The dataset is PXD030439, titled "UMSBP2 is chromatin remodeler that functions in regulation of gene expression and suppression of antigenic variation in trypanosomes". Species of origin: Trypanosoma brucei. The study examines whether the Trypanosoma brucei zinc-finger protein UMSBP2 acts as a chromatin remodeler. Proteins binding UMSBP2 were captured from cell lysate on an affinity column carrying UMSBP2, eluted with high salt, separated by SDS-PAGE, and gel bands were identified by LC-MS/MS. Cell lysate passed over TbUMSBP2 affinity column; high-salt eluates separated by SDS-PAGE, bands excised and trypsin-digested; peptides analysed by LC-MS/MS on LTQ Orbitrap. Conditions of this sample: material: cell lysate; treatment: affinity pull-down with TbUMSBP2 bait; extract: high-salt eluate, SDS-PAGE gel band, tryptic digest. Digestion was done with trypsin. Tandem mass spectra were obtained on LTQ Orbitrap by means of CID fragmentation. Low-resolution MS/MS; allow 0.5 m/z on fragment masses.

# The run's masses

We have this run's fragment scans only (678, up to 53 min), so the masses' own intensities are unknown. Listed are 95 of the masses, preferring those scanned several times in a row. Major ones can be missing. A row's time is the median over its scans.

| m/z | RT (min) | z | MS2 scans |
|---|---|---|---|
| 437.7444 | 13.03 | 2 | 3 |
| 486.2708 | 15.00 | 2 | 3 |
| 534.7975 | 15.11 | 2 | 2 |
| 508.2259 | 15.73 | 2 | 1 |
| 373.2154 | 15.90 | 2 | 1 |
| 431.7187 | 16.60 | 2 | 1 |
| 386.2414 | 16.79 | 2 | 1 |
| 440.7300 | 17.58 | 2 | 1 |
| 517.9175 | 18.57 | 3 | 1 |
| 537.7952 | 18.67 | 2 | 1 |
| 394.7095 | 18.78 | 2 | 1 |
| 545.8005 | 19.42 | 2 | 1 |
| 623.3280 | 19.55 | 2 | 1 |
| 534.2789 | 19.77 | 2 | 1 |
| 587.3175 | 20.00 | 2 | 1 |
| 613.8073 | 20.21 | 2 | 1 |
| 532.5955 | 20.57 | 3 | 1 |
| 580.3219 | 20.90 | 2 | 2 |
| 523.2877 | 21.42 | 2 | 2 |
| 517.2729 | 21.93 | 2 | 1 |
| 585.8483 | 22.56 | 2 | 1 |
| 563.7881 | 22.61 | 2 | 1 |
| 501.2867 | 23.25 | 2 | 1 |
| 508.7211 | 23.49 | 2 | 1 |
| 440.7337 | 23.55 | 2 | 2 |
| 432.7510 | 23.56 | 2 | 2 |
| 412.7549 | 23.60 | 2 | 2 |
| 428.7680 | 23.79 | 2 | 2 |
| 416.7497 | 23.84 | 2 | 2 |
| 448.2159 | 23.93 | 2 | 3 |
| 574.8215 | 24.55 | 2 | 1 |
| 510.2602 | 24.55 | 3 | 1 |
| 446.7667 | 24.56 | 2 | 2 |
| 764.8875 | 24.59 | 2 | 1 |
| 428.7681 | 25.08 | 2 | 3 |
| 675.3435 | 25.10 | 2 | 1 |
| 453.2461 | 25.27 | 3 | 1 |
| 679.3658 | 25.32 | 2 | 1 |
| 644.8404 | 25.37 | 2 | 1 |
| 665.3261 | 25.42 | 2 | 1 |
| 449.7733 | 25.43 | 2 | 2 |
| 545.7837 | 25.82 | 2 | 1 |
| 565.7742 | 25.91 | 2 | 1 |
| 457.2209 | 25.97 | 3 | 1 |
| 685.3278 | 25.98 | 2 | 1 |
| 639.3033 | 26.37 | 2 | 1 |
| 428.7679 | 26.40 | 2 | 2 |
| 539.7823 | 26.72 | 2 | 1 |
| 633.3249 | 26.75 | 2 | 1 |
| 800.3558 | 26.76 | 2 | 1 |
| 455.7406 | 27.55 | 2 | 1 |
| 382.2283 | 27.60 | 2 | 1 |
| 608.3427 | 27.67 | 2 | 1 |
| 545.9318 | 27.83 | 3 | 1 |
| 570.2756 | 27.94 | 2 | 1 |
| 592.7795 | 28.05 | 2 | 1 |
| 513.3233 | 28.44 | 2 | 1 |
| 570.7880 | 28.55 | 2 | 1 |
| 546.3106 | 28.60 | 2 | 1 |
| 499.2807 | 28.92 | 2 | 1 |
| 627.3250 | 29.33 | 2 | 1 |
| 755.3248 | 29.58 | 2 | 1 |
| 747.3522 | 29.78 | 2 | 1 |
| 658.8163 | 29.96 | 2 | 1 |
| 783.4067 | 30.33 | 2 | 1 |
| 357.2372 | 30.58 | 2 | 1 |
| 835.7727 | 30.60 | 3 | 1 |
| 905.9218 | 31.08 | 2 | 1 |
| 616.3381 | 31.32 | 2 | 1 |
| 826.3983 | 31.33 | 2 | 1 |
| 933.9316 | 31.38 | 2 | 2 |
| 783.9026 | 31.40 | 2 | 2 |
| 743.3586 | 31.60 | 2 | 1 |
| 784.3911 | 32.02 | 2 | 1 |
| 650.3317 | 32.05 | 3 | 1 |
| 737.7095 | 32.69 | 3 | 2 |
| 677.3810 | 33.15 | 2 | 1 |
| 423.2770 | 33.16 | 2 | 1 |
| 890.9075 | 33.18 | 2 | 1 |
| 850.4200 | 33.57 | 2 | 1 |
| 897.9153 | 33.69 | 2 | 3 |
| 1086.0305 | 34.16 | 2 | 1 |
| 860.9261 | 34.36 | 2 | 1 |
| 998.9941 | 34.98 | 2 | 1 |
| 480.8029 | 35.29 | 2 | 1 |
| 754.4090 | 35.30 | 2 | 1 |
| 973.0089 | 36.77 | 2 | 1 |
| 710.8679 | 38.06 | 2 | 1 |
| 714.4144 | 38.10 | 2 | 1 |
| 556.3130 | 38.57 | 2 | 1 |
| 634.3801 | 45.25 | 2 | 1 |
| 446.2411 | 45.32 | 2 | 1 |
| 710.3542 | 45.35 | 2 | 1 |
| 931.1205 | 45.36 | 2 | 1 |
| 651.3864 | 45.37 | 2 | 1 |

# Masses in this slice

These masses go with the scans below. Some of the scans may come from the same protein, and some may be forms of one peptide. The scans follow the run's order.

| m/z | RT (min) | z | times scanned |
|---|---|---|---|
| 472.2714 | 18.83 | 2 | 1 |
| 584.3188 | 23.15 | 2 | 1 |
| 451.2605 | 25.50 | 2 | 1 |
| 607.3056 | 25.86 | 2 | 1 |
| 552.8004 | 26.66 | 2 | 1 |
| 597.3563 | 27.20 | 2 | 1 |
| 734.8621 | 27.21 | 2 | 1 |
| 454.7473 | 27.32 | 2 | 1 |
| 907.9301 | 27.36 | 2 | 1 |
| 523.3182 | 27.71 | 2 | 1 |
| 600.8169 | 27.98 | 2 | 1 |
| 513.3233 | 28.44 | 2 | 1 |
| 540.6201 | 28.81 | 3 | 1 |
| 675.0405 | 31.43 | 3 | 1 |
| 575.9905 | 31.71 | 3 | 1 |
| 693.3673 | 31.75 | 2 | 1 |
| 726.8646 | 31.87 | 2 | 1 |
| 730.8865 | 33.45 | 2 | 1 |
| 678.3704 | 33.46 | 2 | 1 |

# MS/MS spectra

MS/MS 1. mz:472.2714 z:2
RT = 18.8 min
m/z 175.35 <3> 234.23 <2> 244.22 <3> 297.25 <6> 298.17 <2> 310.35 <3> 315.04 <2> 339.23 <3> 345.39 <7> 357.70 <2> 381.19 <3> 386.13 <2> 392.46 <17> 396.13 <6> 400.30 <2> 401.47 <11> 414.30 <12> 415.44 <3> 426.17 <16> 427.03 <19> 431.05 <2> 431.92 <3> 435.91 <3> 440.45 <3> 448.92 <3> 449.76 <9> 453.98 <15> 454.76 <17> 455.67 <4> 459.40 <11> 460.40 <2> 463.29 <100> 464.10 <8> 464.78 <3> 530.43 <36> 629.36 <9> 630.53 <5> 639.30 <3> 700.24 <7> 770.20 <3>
ID: AATAVANGLR
Assignment confidence: confident
Protein: Cytoskeleton-associated protein CAP5.5, putative (Tb04.1D20.740, Q57XZ9)
Peak labels: y1 175.35; y3 345.39; y4 459.40; y5 530.43; y6 629.36; y8(2+) 401.47; b3 244.22; b5 414.30; y8-H2O(2+) 392.46; b4-H2O 297.25; b8-NH3 639.30; p-H2O(2+) 463.29; b5 isotope 415.44; y4 isotope 460.40; y6 isotope 630.53

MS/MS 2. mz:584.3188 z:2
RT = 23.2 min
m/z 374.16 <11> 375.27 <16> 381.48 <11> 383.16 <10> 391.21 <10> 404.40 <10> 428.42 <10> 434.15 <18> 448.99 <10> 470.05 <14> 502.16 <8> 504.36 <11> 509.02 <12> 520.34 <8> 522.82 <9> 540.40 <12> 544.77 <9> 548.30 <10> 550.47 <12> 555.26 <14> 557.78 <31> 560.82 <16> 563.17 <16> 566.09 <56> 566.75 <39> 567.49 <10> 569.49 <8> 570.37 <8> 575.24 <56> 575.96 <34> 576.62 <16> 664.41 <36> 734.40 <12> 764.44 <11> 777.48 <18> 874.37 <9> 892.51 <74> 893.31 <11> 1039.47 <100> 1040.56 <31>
ID: KFDITESTVK
Assignment confidence: confident
Protein: Eukaryotic translation initiation factor 3 subunit 8, putative (Tb10.6k15.2220, Q38AD5)
Peak labels: y4 434.15; y6 664.41; y7 777.48; y8 892.51; y9 1039.47; y9(2+) 520.34; b3 391.21; b4 504.36; b6 734.40; b3-NH3 374.16; b9-H2O(2+) 502.16; p-H2O(2+) 575.24; y9 isotope 1040.56

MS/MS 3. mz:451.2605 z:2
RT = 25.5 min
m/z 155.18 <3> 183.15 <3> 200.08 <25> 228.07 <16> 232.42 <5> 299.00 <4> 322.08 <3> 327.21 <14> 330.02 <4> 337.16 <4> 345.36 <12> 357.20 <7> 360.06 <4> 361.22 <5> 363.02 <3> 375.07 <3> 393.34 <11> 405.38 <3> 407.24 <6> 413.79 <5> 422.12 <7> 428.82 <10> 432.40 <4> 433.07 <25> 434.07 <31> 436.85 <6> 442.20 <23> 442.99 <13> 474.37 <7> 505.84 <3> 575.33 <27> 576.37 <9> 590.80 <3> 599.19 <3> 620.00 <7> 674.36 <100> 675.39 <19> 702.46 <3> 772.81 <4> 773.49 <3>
ID: NIVTEIGR
Assignment confidence: confident
Protein: Heat shock protein 100 (HSP100, P31543)
Peak labels: y3 345.36; y4 474.37; y5 575.33; y6 674.36; b2 228.07; b3 327.21; a2 200.08; p-H2O(2+) 442.20; y5 isotope 576.37; y6 isotope 675.39

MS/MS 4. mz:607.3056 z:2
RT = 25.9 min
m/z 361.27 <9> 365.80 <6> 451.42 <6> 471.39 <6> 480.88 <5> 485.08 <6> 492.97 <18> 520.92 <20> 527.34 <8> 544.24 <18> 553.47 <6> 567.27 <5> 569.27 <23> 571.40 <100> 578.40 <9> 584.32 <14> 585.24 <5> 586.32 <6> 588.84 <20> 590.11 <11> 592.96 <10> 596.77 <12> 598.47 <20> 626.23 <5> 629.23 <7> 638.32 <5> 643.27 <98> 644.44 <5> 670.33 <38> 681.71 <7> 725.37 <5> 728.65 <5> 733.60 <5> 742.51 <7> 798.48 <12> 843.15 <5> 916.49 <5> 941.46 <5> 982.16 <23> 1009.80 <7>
ID: [Acetyl]-MNQQVPIEGR
Assignment confidence: confident
Protein: Retrotransposon hot spot (RHS) protein, putative (3B10.190, Q584M7)
Peak labels: y3 361.27; y5 571.40; y6 670.33; y7 798.48; y9(2+) 520.92; b4 544.24; b5 643.27; y5-H2O 553.47; b4-NH3 527.34; b5-NH3 626.23; p-H2O(2+) 598.47; b5 isotope 644.44

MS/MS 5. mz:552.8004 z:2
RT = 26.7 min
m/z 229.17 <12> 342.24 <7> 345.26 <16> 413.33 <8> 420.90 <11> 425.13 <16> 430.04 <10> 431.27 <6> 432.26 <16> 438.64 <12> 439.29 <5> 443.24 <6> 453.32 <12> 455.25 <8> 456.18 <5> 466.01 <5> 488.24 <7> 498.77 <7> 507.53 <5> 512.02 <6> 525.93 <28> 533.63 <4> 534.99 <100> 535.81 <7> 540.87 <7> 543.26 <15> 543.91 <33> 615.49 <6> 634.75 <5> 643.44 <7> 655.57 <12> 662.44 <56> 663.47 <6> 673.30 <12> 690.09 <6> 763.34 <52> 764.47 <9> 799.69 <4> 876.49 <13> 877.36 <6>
ID: LDLTTESGLR
Assignment confidence: confident
Protein: Phosphodiesterase (Tb09.160.3590, Q38F46)
Peak labels: y3 345.26; y4 432.26; y6 662.44; y7 763.34; y8 876.49; y8(2+) 438.64; b2 229.17; b3 342.24; b4 443.24; b6 673.30; y5-H2O 543.26; b4-H2O 425.13; p-H2O(2+) 543.91; y6 isotope 663.47; y7 isotope 764.47; y8 isotope 877.36

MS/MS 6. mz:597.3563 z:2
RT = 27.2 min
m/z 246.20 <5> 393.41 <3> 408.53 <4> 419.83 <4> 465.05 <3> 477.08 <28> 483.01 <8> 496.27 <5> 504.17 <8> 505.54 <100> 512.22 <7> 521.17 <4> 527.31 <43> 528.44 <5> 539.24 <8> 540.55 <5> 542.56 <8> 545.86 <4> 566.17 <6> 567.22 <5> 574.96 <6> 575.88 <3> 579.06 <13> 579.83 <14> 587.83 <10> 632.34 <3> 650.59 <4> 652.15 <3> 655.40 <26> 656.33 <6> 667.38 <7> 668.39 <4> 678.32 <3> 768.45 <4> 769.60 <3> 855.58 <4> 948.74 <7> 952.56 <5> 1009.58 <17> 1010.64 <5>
ID: AIGPSIQPALAR
Assignment confidence: confident
Protein: Importin 1 (Tb09.211.4360, Q38D75)
Peak labels: y2 246.20; y5 527.31; y6 655.40; y7 768.45; y8 855.58; y9 952.56; y9(2+) 477.08; y10 1009.58; y10(2+) 505.54; b6 539.24; b7 667.38; y5 isotope 528.44; y6 isotope 656.33; b7 isotope 668.39; y10 isotope 1010.64

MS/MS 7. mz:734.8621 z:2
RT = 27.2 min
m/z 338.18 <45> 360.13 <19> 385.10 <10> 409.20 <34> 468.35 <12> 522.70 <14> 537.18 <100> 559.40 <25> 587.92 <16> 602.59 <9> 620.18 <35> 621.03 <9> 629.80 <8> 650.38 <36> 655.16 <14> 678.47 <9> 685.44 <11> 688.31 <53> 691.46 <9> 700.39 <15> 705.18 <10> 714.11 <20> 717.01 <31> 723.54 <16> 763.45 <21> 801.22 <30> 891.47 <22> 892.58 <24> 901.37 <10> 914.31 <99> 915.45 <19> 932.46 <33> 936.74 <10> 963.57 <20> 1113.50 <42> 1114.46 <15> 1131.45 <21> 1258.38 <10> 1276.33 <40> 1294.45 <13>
ID: ETM[Oxidation]QAELIQAYR
Assignment confidence: confident
Protein: Retrotransposon hot spot (RHS) protein, putative (3B10.190, Q584M7)
Peak labels: y2 338.18; y3 409.20; y4 537.18; y5 650.38; y6 763.45; y7 892.58; y8 963.57; y10(2+) 620.18; b8 932.46; b10 1131.45; b11 1294.45; b3-H2O 360.13; b6-H2O 688.31; b10-H2O 1113.50; b10-H2O isotope 1114.46

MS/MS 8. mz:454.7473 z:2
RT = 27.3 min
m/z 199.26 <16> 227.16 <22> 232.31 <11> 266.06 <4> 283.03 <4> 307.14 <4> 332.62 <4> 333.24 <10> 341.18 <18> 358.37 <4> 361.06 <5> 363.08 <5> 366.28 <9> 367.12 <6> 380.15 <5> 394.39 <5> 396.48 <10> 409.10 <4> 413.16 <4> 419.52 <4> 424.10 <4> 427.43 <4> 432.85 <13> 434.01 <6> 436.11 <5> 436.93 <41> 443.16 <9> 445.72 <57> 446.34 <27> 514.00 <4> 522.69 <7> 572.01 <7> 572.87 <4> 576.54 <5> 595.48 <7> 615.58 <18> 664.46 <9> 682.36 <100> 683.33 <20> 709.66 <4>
ID: no peptide assigned

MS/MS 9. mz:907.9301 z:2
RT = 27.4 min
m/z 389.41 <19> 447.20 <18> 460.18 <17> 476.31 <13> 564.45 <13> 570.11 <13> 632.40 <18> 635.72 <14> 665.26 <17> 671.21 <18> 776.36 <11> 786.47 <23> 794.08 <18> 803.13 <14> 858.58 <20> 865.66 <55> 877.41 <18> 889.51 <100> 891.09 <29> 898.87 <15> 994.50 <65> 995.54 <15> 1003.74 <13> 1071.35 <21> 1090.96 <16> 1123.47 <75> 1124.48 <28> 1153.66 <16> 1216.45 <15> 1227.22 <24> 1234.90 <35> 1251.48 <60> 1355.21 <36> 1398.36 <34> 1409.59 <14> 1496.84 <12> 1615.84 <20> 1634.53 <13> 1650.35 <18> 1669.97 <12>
ID: VTSEFQEENYQALEK
Assignment confidence: confident
Protein: Heat shock protein 100 (HSP100, P31543)
Peak labels: y4 460.18; y7 865.66; y8 994.50; y9 1123.47; y10 1251.48; y11 1398.36; y14(2+) 858.58; b10 1227.22; b11 1355.21; y5-H2O 570.11; b7-H2O 803.13; b12-NH3 1409.59; p-H2O(2+) 898.87; y8 isotope 995.54; y9 isotope 1124.48

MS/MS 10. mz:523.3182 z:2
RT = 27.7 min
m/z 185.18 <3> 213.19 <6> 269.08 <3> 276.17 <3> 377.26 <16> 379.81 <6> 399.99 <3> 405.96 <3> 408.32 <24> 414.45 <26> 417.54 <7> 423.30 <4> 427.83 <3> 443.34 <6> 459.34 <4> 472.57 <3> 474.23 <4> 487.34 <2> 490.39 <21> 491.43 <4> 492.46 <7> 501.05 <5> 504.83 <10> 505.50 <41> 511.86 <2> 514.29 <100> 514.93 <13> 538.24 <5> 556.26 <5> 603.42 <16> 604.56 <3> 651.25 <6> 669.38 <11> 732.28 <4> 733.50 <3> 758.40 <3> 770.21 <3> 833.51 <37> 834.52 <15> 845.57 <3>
ID: VLTEIITTR
Assignment confidence: confident
Protein: Importin 1 (Tb09.211.4360, Q38D75)
Peak labels: y2 276.17; y3 377.26; y4 490.39; y5 603.42; y7 833.51; b2 213.19; b4 443.34; b5 556.26; b6 669.38; y7-H2O(2+) 408.32; b5-H2O 538.24; a2 185.18; p-H2O(2+) 514.29; y4 isotope 491.43; y5 isotope 604.56; y7 isotope 834.52

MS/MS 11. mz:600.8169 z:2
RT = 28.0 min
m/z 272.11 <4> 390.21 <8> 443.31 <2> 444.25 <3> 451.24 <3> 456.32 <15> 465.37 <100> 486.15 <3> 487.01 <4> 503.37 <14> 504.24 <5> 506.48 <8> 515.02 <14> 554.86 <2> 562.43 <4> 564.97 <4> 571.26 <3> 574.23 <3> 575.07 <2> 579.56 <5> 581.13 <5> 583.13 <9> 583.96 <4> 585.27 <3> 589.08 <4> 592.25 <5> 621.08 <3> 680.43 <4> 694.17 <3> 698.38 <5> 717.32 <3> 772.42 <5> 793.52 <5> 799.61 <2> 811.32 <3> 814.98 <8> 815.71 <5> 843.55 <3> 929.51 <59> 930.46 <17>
ID: GDVPDTLLNTR
Assignment confidence: confident
Protein: Heat shock protein 100 (HSP100, P31543)
Peak labels: y3 390.21; y4 503.37; y8 929.51; y8(2+) 465.37; y9(2+) 515.02; b3 272.11; b6 585.27; b7 698.38; b8 811.32; y8-H2O(2+) 456.32; b7-H2O 680.43; y4 isotope 504.24; y8 isotope 930.46

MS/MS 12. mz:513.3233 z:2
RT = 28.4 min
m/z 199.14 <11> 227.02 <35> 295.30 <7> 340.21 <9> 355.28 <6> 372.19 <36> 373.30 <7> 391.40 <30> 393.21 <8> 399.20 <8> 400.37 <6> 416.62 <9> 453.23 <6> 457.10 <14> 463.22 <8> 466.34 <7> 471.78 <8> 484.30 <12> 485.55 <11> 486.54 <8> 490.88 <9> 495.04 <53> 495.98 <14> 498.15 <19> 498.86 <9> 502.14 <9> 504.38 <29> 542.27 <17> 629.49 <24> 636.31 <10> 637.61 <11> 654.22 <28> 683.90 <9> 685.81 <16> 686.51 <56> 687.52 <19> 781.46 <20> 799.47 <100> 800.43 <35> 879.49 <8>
ID: LLLGSGLPQK
Assignment confidence: confident
Protein: Phosphodiesterase (Tb09.160.3590, Q38F46)
Peak labels: y3 372.19; y5 542.27; y6 629.49; y7 686.51; y8 799.47; y9(2+) 457.10; b2 227.02; b3 340.21; b5 484.30; b7 654.22; b9 879.49; y3-NH3 355.28; y8-H2O 781.46; y8-H2O(2+) 391.40; b5-H2O 466.34; b7-H2O 636.31; a2 199.14; p-H2O(2+) 504.38; y3 isotope 373.30; y7 isotope 687.52; y8 isotope 800.43

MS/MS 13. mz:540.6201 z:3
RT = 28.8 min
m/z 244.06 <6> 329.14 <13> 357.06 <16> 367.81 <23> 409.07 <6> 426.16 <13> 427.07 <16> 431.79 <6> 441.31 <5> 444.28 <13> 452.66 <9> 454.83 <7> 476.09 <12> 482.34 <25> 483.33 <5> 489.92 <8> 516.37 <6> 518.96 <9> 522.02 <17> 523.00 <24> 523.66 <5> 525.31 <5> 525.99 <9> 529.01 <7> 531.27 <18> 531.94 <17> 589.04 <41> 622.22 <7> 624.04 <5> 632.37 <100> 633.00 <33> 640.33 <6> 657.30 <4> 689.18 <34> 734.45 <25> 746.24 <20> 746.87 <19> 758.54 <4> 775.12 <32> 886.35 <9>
ID: AGDISNVTKPFDISR
Assignment confidence: confident
Protein: Phosphodiesterase (Tb09.160.3590, Q38F46)
Peak labels: y4 489.92; y6 734.45; y6(2+) 367.81; y7(2+) 431.79; y8(2+) 482.34; y9(2+) 531.94; y10(2+) 589.04; y11(2+) 632.37; y12(2+) 689.18; y13(2+) 746.24; y14(2+) 775.12; b4 357.06; b7 657.30; b9 886.35; b5-H2O 426.16; b7(2+) or a4 329.14

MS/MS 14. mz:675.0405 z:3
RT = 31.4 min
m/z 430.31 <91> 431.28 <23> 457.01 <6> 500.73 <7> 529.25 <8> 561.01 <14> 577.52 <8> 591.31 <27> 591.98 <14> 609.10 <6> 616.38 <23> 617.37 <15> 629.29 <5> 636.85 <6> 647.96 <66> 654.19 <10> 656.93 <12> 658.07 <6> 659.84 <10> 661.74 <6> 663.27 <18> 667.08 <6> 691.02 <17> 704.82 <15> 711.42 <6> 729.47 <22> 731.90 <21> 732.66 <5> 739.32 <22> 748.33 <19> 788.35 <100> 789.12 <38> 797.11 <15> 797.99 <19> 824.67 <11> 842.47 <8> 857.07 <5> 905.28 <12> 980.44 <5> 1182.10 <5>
ID: ITGYVEAHNPVILSVPTGR
Assignment confidence: probable
Protein: Cytoskeleton-associated protein CAP5.5, putative (Tb04.1D20.740, Q57XZ9)
Peak labels: y4 430.31; y5 529.25; y6 616.38; y7 729.47; y8 842.47; y17(2+) 905.28; b6 663.27; b11(2+) 591.31; b12(2+) 647.96; b13(2+) 704.82; b14(2+) 748.33; y7-H2O 711.42; b15-H2O(2+) 788.35; y4 isotope 431.28

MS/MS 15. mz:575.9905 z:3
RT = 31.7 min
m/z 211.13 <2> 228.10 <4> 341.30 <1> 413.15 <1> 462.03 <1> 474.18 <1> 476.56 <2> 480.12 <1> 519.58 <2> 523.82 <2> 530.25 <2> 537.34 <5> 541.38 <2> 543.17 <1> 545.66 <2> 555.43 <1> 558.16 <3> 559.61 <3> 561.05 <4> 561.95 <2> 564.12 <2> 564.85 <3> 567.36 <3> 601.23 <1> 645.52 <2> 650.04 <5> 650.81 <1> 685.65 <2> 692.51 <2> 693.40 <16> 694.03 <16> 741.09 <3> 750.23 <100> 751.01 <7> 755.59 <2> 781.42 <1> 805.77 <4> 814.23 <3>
ID: VQLSSRPEAIDILER
Assignment confidence: confident
Protein: Heat shock protein 100 (HSP100, P31543)
Peak labels: y11(2+) 650.04; y12(2+) 693.40; y13(2+) 750.23; y14(2+) 814.23; b2 228.10; b10(2+) 541.38

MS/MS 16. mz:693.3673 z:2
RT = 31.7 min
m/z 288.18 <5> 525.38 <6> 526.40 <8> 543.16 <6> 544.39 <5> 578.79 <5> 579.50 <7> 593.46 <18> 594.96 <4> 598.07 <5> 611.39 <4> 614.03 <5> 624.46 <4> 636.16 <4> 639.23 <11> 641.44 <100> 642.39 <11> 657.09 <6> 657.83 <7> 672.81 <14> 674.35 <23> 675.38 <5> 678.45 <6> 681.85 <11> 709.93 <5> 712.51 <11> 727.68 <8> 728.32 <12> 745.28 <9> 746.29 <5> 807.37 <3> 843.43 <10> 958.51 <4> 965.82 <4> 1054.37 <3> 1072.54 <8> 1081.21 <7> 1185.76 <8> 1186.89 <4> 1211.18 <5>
ID: SILNDMAPQQLR
Assignment confidence: confident
Protein: Retrotransposon hot spot (RHS) protein, putative (3B10.190, Q584M7)
Peak labels: y2 288.18; y5 641.44; y6 712.51; y7 843.43; y8 958.51; y9 1072.54; y10 1185.76; y10(2+) 593.46; b5 543.16; b6 674.35; b7 745.28; y5-NH3 624.46; b5-H2O 525.38; b7-NH3 728.32; y5 isotope 642.39; b6 isotope 675.38; b7 isotope 746.29; y10 isotope 1186.89

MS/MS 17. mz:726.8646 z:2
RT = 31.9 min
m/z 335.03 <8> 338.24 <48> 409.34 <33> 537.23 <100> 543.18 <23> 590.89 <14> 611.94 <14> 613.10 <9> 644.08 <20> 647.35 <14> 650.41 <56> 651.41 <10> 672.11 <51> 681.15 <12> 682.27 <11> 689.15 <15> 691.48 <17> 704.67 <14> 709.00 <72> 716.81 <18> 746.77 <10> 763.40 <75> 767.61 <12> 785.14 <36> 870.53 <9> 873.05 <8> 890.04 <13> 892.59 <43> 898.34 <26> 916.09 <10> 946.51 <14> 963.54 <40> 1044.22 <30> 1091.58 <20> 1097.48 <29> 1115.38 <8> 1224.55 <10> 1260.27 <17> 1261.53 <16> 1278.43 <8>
Relative to scan 7, the neutral mass is about 16.00 Da lighter. Recurring here: scan 7's y2, y3, y4, y5, y6, y7 and y8. Shifted by that mass, divided by the ion's charge: that scan's b10 to 1115.38, b11 to 1278.43, y10(2+) to 611.94.
ID: ETMQAELIQAYR
Assignment confidence: confident
Protein: Retrotransposon hot spot (RHS) protein, putative (3B10.190, Q584M7)
Peak labels: y2 338.24; y3 409.34; y4 537.23; y5 650.41; y6 763.40; y7 892.59; y8 963.54; y9 1091.58; y10(2+) 611.94; b10 1115.38; b11 1278.43; y8-NH3 946.51; b5-H2O 543.18; b8-H2O 898.34; b10-H2O 1097.48; b11-NH3 1261.53; y5 isotope 651.41

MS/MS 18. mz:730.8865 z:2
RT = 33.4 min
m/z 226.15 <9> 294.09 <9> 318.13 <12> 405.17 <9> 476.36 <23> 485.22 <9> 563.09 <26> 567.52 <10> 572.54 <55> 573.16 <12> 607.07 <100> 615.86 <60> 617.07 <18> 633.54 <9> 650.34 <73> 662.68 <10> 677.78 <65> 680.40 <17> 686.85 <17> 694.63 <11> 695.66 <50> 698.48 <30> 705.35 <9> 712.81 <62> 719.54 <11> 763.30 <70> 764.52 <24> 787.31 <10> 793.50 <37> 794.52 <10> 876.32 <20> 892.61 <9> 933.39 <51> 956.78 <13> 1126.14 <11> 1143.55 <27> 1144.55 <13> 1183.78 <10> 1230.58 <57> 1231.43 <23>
ID: TESPLGILSSASGNK
Assignment confidence: confident
Protein: a variant or close relative of Phosphodiesterase (Tb09.160.3590, Q38F46)
Peak labels: y4 405.17; y5 476.36; y6 563.09; y7 650.34; y8 763.30; y9 876.32; y10 933.39; y12(2+) 572.54; y13 1230.58; y13(2+) 615.86; b7 698.48; b8-H2O 793.50; y3 or b3 318.13; y14(2+) or b7-H2O 680.40; y12 or b12 1143.55; b8-H2O isotope 794.52; y13 isotope 1231.43

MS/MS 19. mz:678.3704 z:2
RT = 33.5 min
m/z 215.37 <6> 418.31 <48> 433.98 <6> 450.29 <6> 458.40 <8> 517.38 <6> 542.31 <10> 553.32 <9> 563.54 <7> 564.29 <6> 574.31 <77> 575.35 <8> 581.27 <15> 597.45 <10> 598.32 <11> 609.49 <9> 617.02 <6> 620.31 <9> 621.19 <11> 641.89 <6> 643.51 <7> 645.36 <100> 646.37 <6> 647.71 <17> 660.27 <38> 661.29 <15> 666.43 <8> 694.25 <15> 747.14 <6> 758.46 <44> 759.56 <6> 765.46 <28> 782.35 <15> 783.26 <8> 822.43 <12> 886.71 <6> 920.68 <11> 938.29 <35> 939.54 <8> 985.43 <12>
ID: GVVDNLIAGVNER
Assignment confidence: confident
Protein: Heat shock protein 100 (HSP100, P31543)
Peak labels: y3 418.31; y4 517.38; y5 574.31; y6 645.36; y7 758.46; y9 985.43; b6 598.32; b8 782.35; b10 938.29; b6-NH3 581.27; b7-NH3 694.25; b8-NH3 765.46; b9-NH3 822.43; b10-H2O 920.68; y5 isotope 575.35; y6 isotope 646.37; y7 isotope 759.56; b8 isotope 783.26

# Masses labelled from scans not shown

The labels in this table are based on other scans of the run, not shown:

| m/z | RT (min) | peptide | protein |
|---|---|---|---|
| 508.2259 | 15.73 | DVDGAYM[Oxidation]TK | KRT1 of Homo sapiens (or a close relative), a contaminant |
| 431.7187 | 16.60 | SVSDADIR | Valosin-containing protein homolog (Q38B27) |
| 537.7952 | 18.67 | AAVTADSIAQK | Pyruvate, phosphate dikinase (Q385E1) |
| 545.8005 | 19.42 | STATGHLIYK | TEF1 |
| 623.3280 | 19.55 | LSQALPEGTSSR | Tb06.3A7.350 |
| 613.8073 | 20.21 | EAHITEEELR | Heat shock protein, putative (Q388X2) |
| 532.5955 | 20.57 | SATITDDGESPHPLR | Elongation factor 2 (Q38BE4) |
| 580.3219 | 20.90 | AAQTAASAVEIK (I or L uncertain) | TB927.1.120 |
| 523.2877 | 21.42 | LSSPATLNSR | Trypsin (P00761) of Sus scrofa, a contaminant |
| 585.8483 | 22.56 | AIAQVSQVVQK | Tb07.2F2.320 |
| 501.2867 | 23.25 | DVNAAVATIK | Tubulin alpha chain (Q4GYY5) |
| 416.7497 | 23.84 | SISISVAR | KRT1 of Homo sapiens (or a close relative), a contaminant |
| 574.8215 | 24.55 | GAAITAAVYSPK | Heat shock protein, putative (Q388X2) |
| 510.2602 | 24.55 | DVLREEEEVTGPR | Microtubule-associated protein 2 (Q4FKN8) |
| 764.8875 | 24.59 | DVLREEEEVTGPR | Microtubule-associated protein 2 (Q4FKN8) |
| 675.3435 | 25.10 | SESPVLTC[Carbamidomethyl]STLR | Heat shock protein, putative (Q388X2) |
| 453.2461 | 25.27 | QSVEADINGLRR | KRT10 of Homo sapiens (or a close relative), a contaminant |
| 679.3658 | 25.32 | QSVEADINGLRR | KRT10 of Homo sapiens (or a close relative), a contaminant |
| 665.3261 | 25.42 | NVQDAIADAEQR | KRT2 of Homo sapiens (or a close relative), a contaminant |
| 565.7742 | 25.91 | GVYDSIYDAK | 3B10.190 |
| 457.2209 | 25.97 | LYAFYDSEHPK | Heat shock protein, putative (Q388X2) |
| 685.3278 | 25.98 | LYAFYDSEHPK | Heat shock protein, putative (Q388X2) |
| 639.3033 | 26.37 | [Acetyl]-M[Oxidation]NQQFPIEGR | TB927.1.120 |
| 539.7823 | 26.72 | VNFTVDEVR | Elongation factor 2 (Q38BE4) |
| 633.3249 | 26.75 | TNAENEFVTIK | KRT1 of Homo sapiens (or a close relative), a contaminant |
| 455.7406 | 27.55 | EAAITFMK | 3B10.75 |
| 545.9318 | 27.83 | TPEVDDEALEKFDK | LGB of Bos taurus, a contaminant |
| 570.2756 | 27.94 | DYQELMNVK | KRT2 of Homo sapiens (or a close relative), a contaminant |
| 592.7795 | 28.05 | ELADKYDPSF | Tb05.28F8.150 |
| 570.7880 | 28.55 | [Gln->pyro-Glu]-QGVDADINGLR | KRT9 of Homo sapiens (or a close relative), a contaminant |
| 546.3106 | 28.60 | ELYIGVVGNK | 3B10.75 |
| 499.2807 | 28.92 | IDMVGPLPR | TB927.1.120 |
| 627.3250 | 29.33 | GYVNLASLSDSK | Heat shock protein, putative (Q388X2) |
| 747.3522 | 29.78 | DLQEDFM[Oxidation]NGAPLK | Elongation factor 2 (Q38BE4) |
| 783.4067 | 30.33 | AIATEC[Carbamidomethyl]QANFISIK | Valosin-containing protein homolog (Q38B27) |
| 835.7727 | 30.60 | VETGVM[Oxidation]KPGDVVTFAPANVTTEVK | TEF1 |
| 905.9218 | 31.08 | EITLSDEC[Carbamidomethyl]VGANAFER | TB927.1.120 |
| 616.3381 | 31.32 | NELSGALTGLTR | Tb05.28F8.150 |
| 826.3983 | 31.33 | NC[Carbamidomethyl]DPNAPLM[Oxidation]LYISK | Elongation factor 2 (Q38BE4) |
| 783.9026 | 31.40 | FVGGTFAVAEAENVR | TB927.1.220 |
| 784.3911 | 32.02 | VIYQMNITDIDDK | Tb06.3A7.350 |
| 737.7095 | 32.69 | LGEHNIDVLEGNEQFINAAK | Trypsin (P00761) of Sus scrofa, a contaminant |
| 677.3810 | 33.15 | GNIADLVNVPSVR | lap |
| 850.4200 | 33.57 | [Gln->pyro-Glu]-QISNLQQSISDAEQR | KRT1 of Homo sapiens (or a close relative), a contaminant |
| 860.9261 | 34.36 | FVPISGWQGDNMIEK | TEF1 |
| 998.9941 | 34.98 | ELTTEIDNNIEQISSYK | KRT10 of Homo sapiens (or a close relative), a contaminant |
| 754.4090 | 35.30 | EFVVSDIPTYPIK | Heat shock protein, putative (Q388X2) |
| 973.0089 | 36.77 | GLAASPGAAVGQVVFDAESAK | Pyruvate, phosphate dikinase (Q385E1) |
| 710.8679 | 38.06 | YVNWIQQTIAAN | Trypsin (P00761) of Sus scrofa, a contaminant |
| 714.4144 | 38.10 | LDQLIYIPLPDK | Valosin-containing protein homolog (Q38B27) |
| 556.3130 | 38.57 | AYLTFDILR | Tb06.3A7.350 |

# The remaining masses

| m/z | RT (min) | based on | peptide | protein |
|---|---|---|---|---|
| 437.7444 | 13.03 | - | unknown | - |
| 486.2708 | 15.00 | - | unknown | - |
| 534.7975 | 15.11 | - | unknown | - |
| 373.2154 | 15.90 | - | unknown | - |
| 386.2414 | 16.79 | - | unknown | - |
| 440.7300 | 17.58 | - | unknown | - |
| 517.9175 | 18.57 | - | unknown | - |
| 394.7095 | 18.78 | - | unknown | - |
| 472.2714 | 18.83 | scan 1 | AATAVANGLR | Tb04.1D20.740 |
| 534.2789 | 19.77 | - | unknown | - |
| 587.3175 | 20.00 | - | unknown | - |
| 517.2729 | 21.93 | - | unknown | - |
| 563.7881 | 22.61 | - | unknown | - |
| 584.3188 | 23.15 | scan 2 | KFDITESTVK | Eukaryotic translation initiation factor 3 subunit 8, putative (Q38AD5) |
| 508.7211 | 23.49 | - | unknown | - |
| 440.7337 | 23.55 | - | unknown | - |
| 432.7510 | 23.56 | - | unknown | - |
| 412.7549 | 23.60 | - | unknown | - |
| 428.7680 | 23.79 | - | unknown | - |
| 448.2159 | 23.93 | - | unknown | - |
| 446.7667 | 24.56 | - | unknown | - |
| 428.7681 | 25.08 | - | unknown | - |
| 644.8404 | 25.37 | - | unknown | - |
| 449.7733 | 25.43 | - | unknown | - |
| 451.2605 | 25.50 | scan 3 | NIVTEIGR | HSP100 |
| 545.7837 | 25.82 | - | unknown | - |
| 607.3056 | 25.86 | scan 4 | [Acetyl]-MNQQVPIEGR | 3B10.190 |
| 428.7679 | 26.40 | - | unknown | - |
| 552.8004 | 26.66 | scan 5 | LDLTTESGLR | Phosphodiesterase (Q38F46) |
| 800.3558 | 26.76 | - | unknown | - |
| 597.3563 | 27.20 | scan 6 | AIGPSIQPALAR | Importin 1 (Q38D75) |
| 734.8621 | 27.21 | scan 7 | ETM[Oxidation]QAELIQAYR | 3B10.190 |
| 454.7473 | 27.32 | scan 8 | unknown | - |
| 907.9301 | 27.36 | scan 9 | VTSEFQEENYQALEK | HSP100 |
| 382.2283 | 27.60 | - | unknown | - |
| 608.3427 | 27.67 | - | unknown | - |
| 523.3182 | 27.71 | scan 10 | VLTEIITTR | Importin 1 (Q38D75) |
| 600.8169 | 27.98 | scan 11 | GDVPDTLLNTR | HSP100 |
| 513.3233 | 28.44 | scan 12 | LLLGSGLPQK | Phosphodiesterase (Q38F46) |
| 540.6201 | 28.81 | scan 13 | AGDISNVTKPFDISR | Phosphodiesterase (Q38F46) |
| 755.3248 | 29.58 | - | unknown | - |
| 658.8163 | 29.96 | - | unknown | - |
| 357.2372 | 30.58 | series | likely an ethoxylated polymer, in a series 44.026 Da apart in neutral mass | - |
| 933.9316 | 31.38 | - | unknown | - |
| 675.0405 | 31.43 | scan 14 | ITGYVEAHNPVILSVPTGR | Tb04.1D20.740 |
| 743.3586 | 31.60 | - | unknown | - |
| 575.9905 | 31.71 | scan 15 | VQLSSRPEAIDILER | HSP100 |
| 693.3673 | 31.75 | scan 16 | SILNDMAPQQLR | 3B10.190 |
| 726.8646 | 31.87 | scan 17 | ETMQAELIQAYR | 3B10.190 |
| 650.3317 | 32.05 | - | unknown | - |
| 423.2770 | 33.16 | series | likely an ethoxylated polymer, in a series 44.026 Da apart in neutral mass | - |
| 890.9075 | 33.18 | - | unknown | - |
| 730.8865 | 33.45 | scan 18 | TESPLGILSSASGNK | a variant or close relative of Phosphodiesterase (Q38F46) |
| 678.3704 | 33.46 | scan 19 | GVVDNLIAGVNER | HSP100 |
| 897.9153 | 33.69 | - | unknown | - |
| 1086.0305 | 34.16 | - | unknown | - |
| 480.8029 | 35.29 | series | likely an ethoxylated polymer, in a series 44.026 Da apart in neutral mass | - |
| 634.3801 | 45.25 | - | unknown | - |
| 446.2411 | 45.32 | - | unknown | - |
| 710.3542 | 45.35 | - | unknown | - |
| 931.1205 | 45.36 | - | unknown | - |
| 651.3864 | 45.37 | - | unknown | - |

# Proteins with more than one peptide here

- Scans 1 and 14: 2 peptides of Cytoskeleton-associated protein CAP5.5, putative (Tb04.1D20.740, Q57XZ9). These scans cover residues 405-423 and 425-434 of its 853 residues.
- Scans 3, 9, 11, 15 and 19: 5 peptides of Heat shock protein 100 (HSP100, P31543). These scans cover residues 147-161, 224-234, 401-415, 772-784 and 823-830 of its 868 residues.
- Scans 4, 7, 16 and 17: 3 peptides of Retrotransposon hot spot (RHS) protein, putative (3B10.190, Q584M7). These scans cover residues 1-10, 643-654 and 807-818 of its 860 residues.
- Scans 5, 12, 13 and 18: 4 peptides of Phosphodiesterase (Tb09.160.3590, Q38F46) or of its close relatives.
- Scans 6 and 10: 2 peptides of Importin 1 (Tb09.211.4360, Q38D75). These scans cover residues 152-160 and 628-639 of its 939 residues.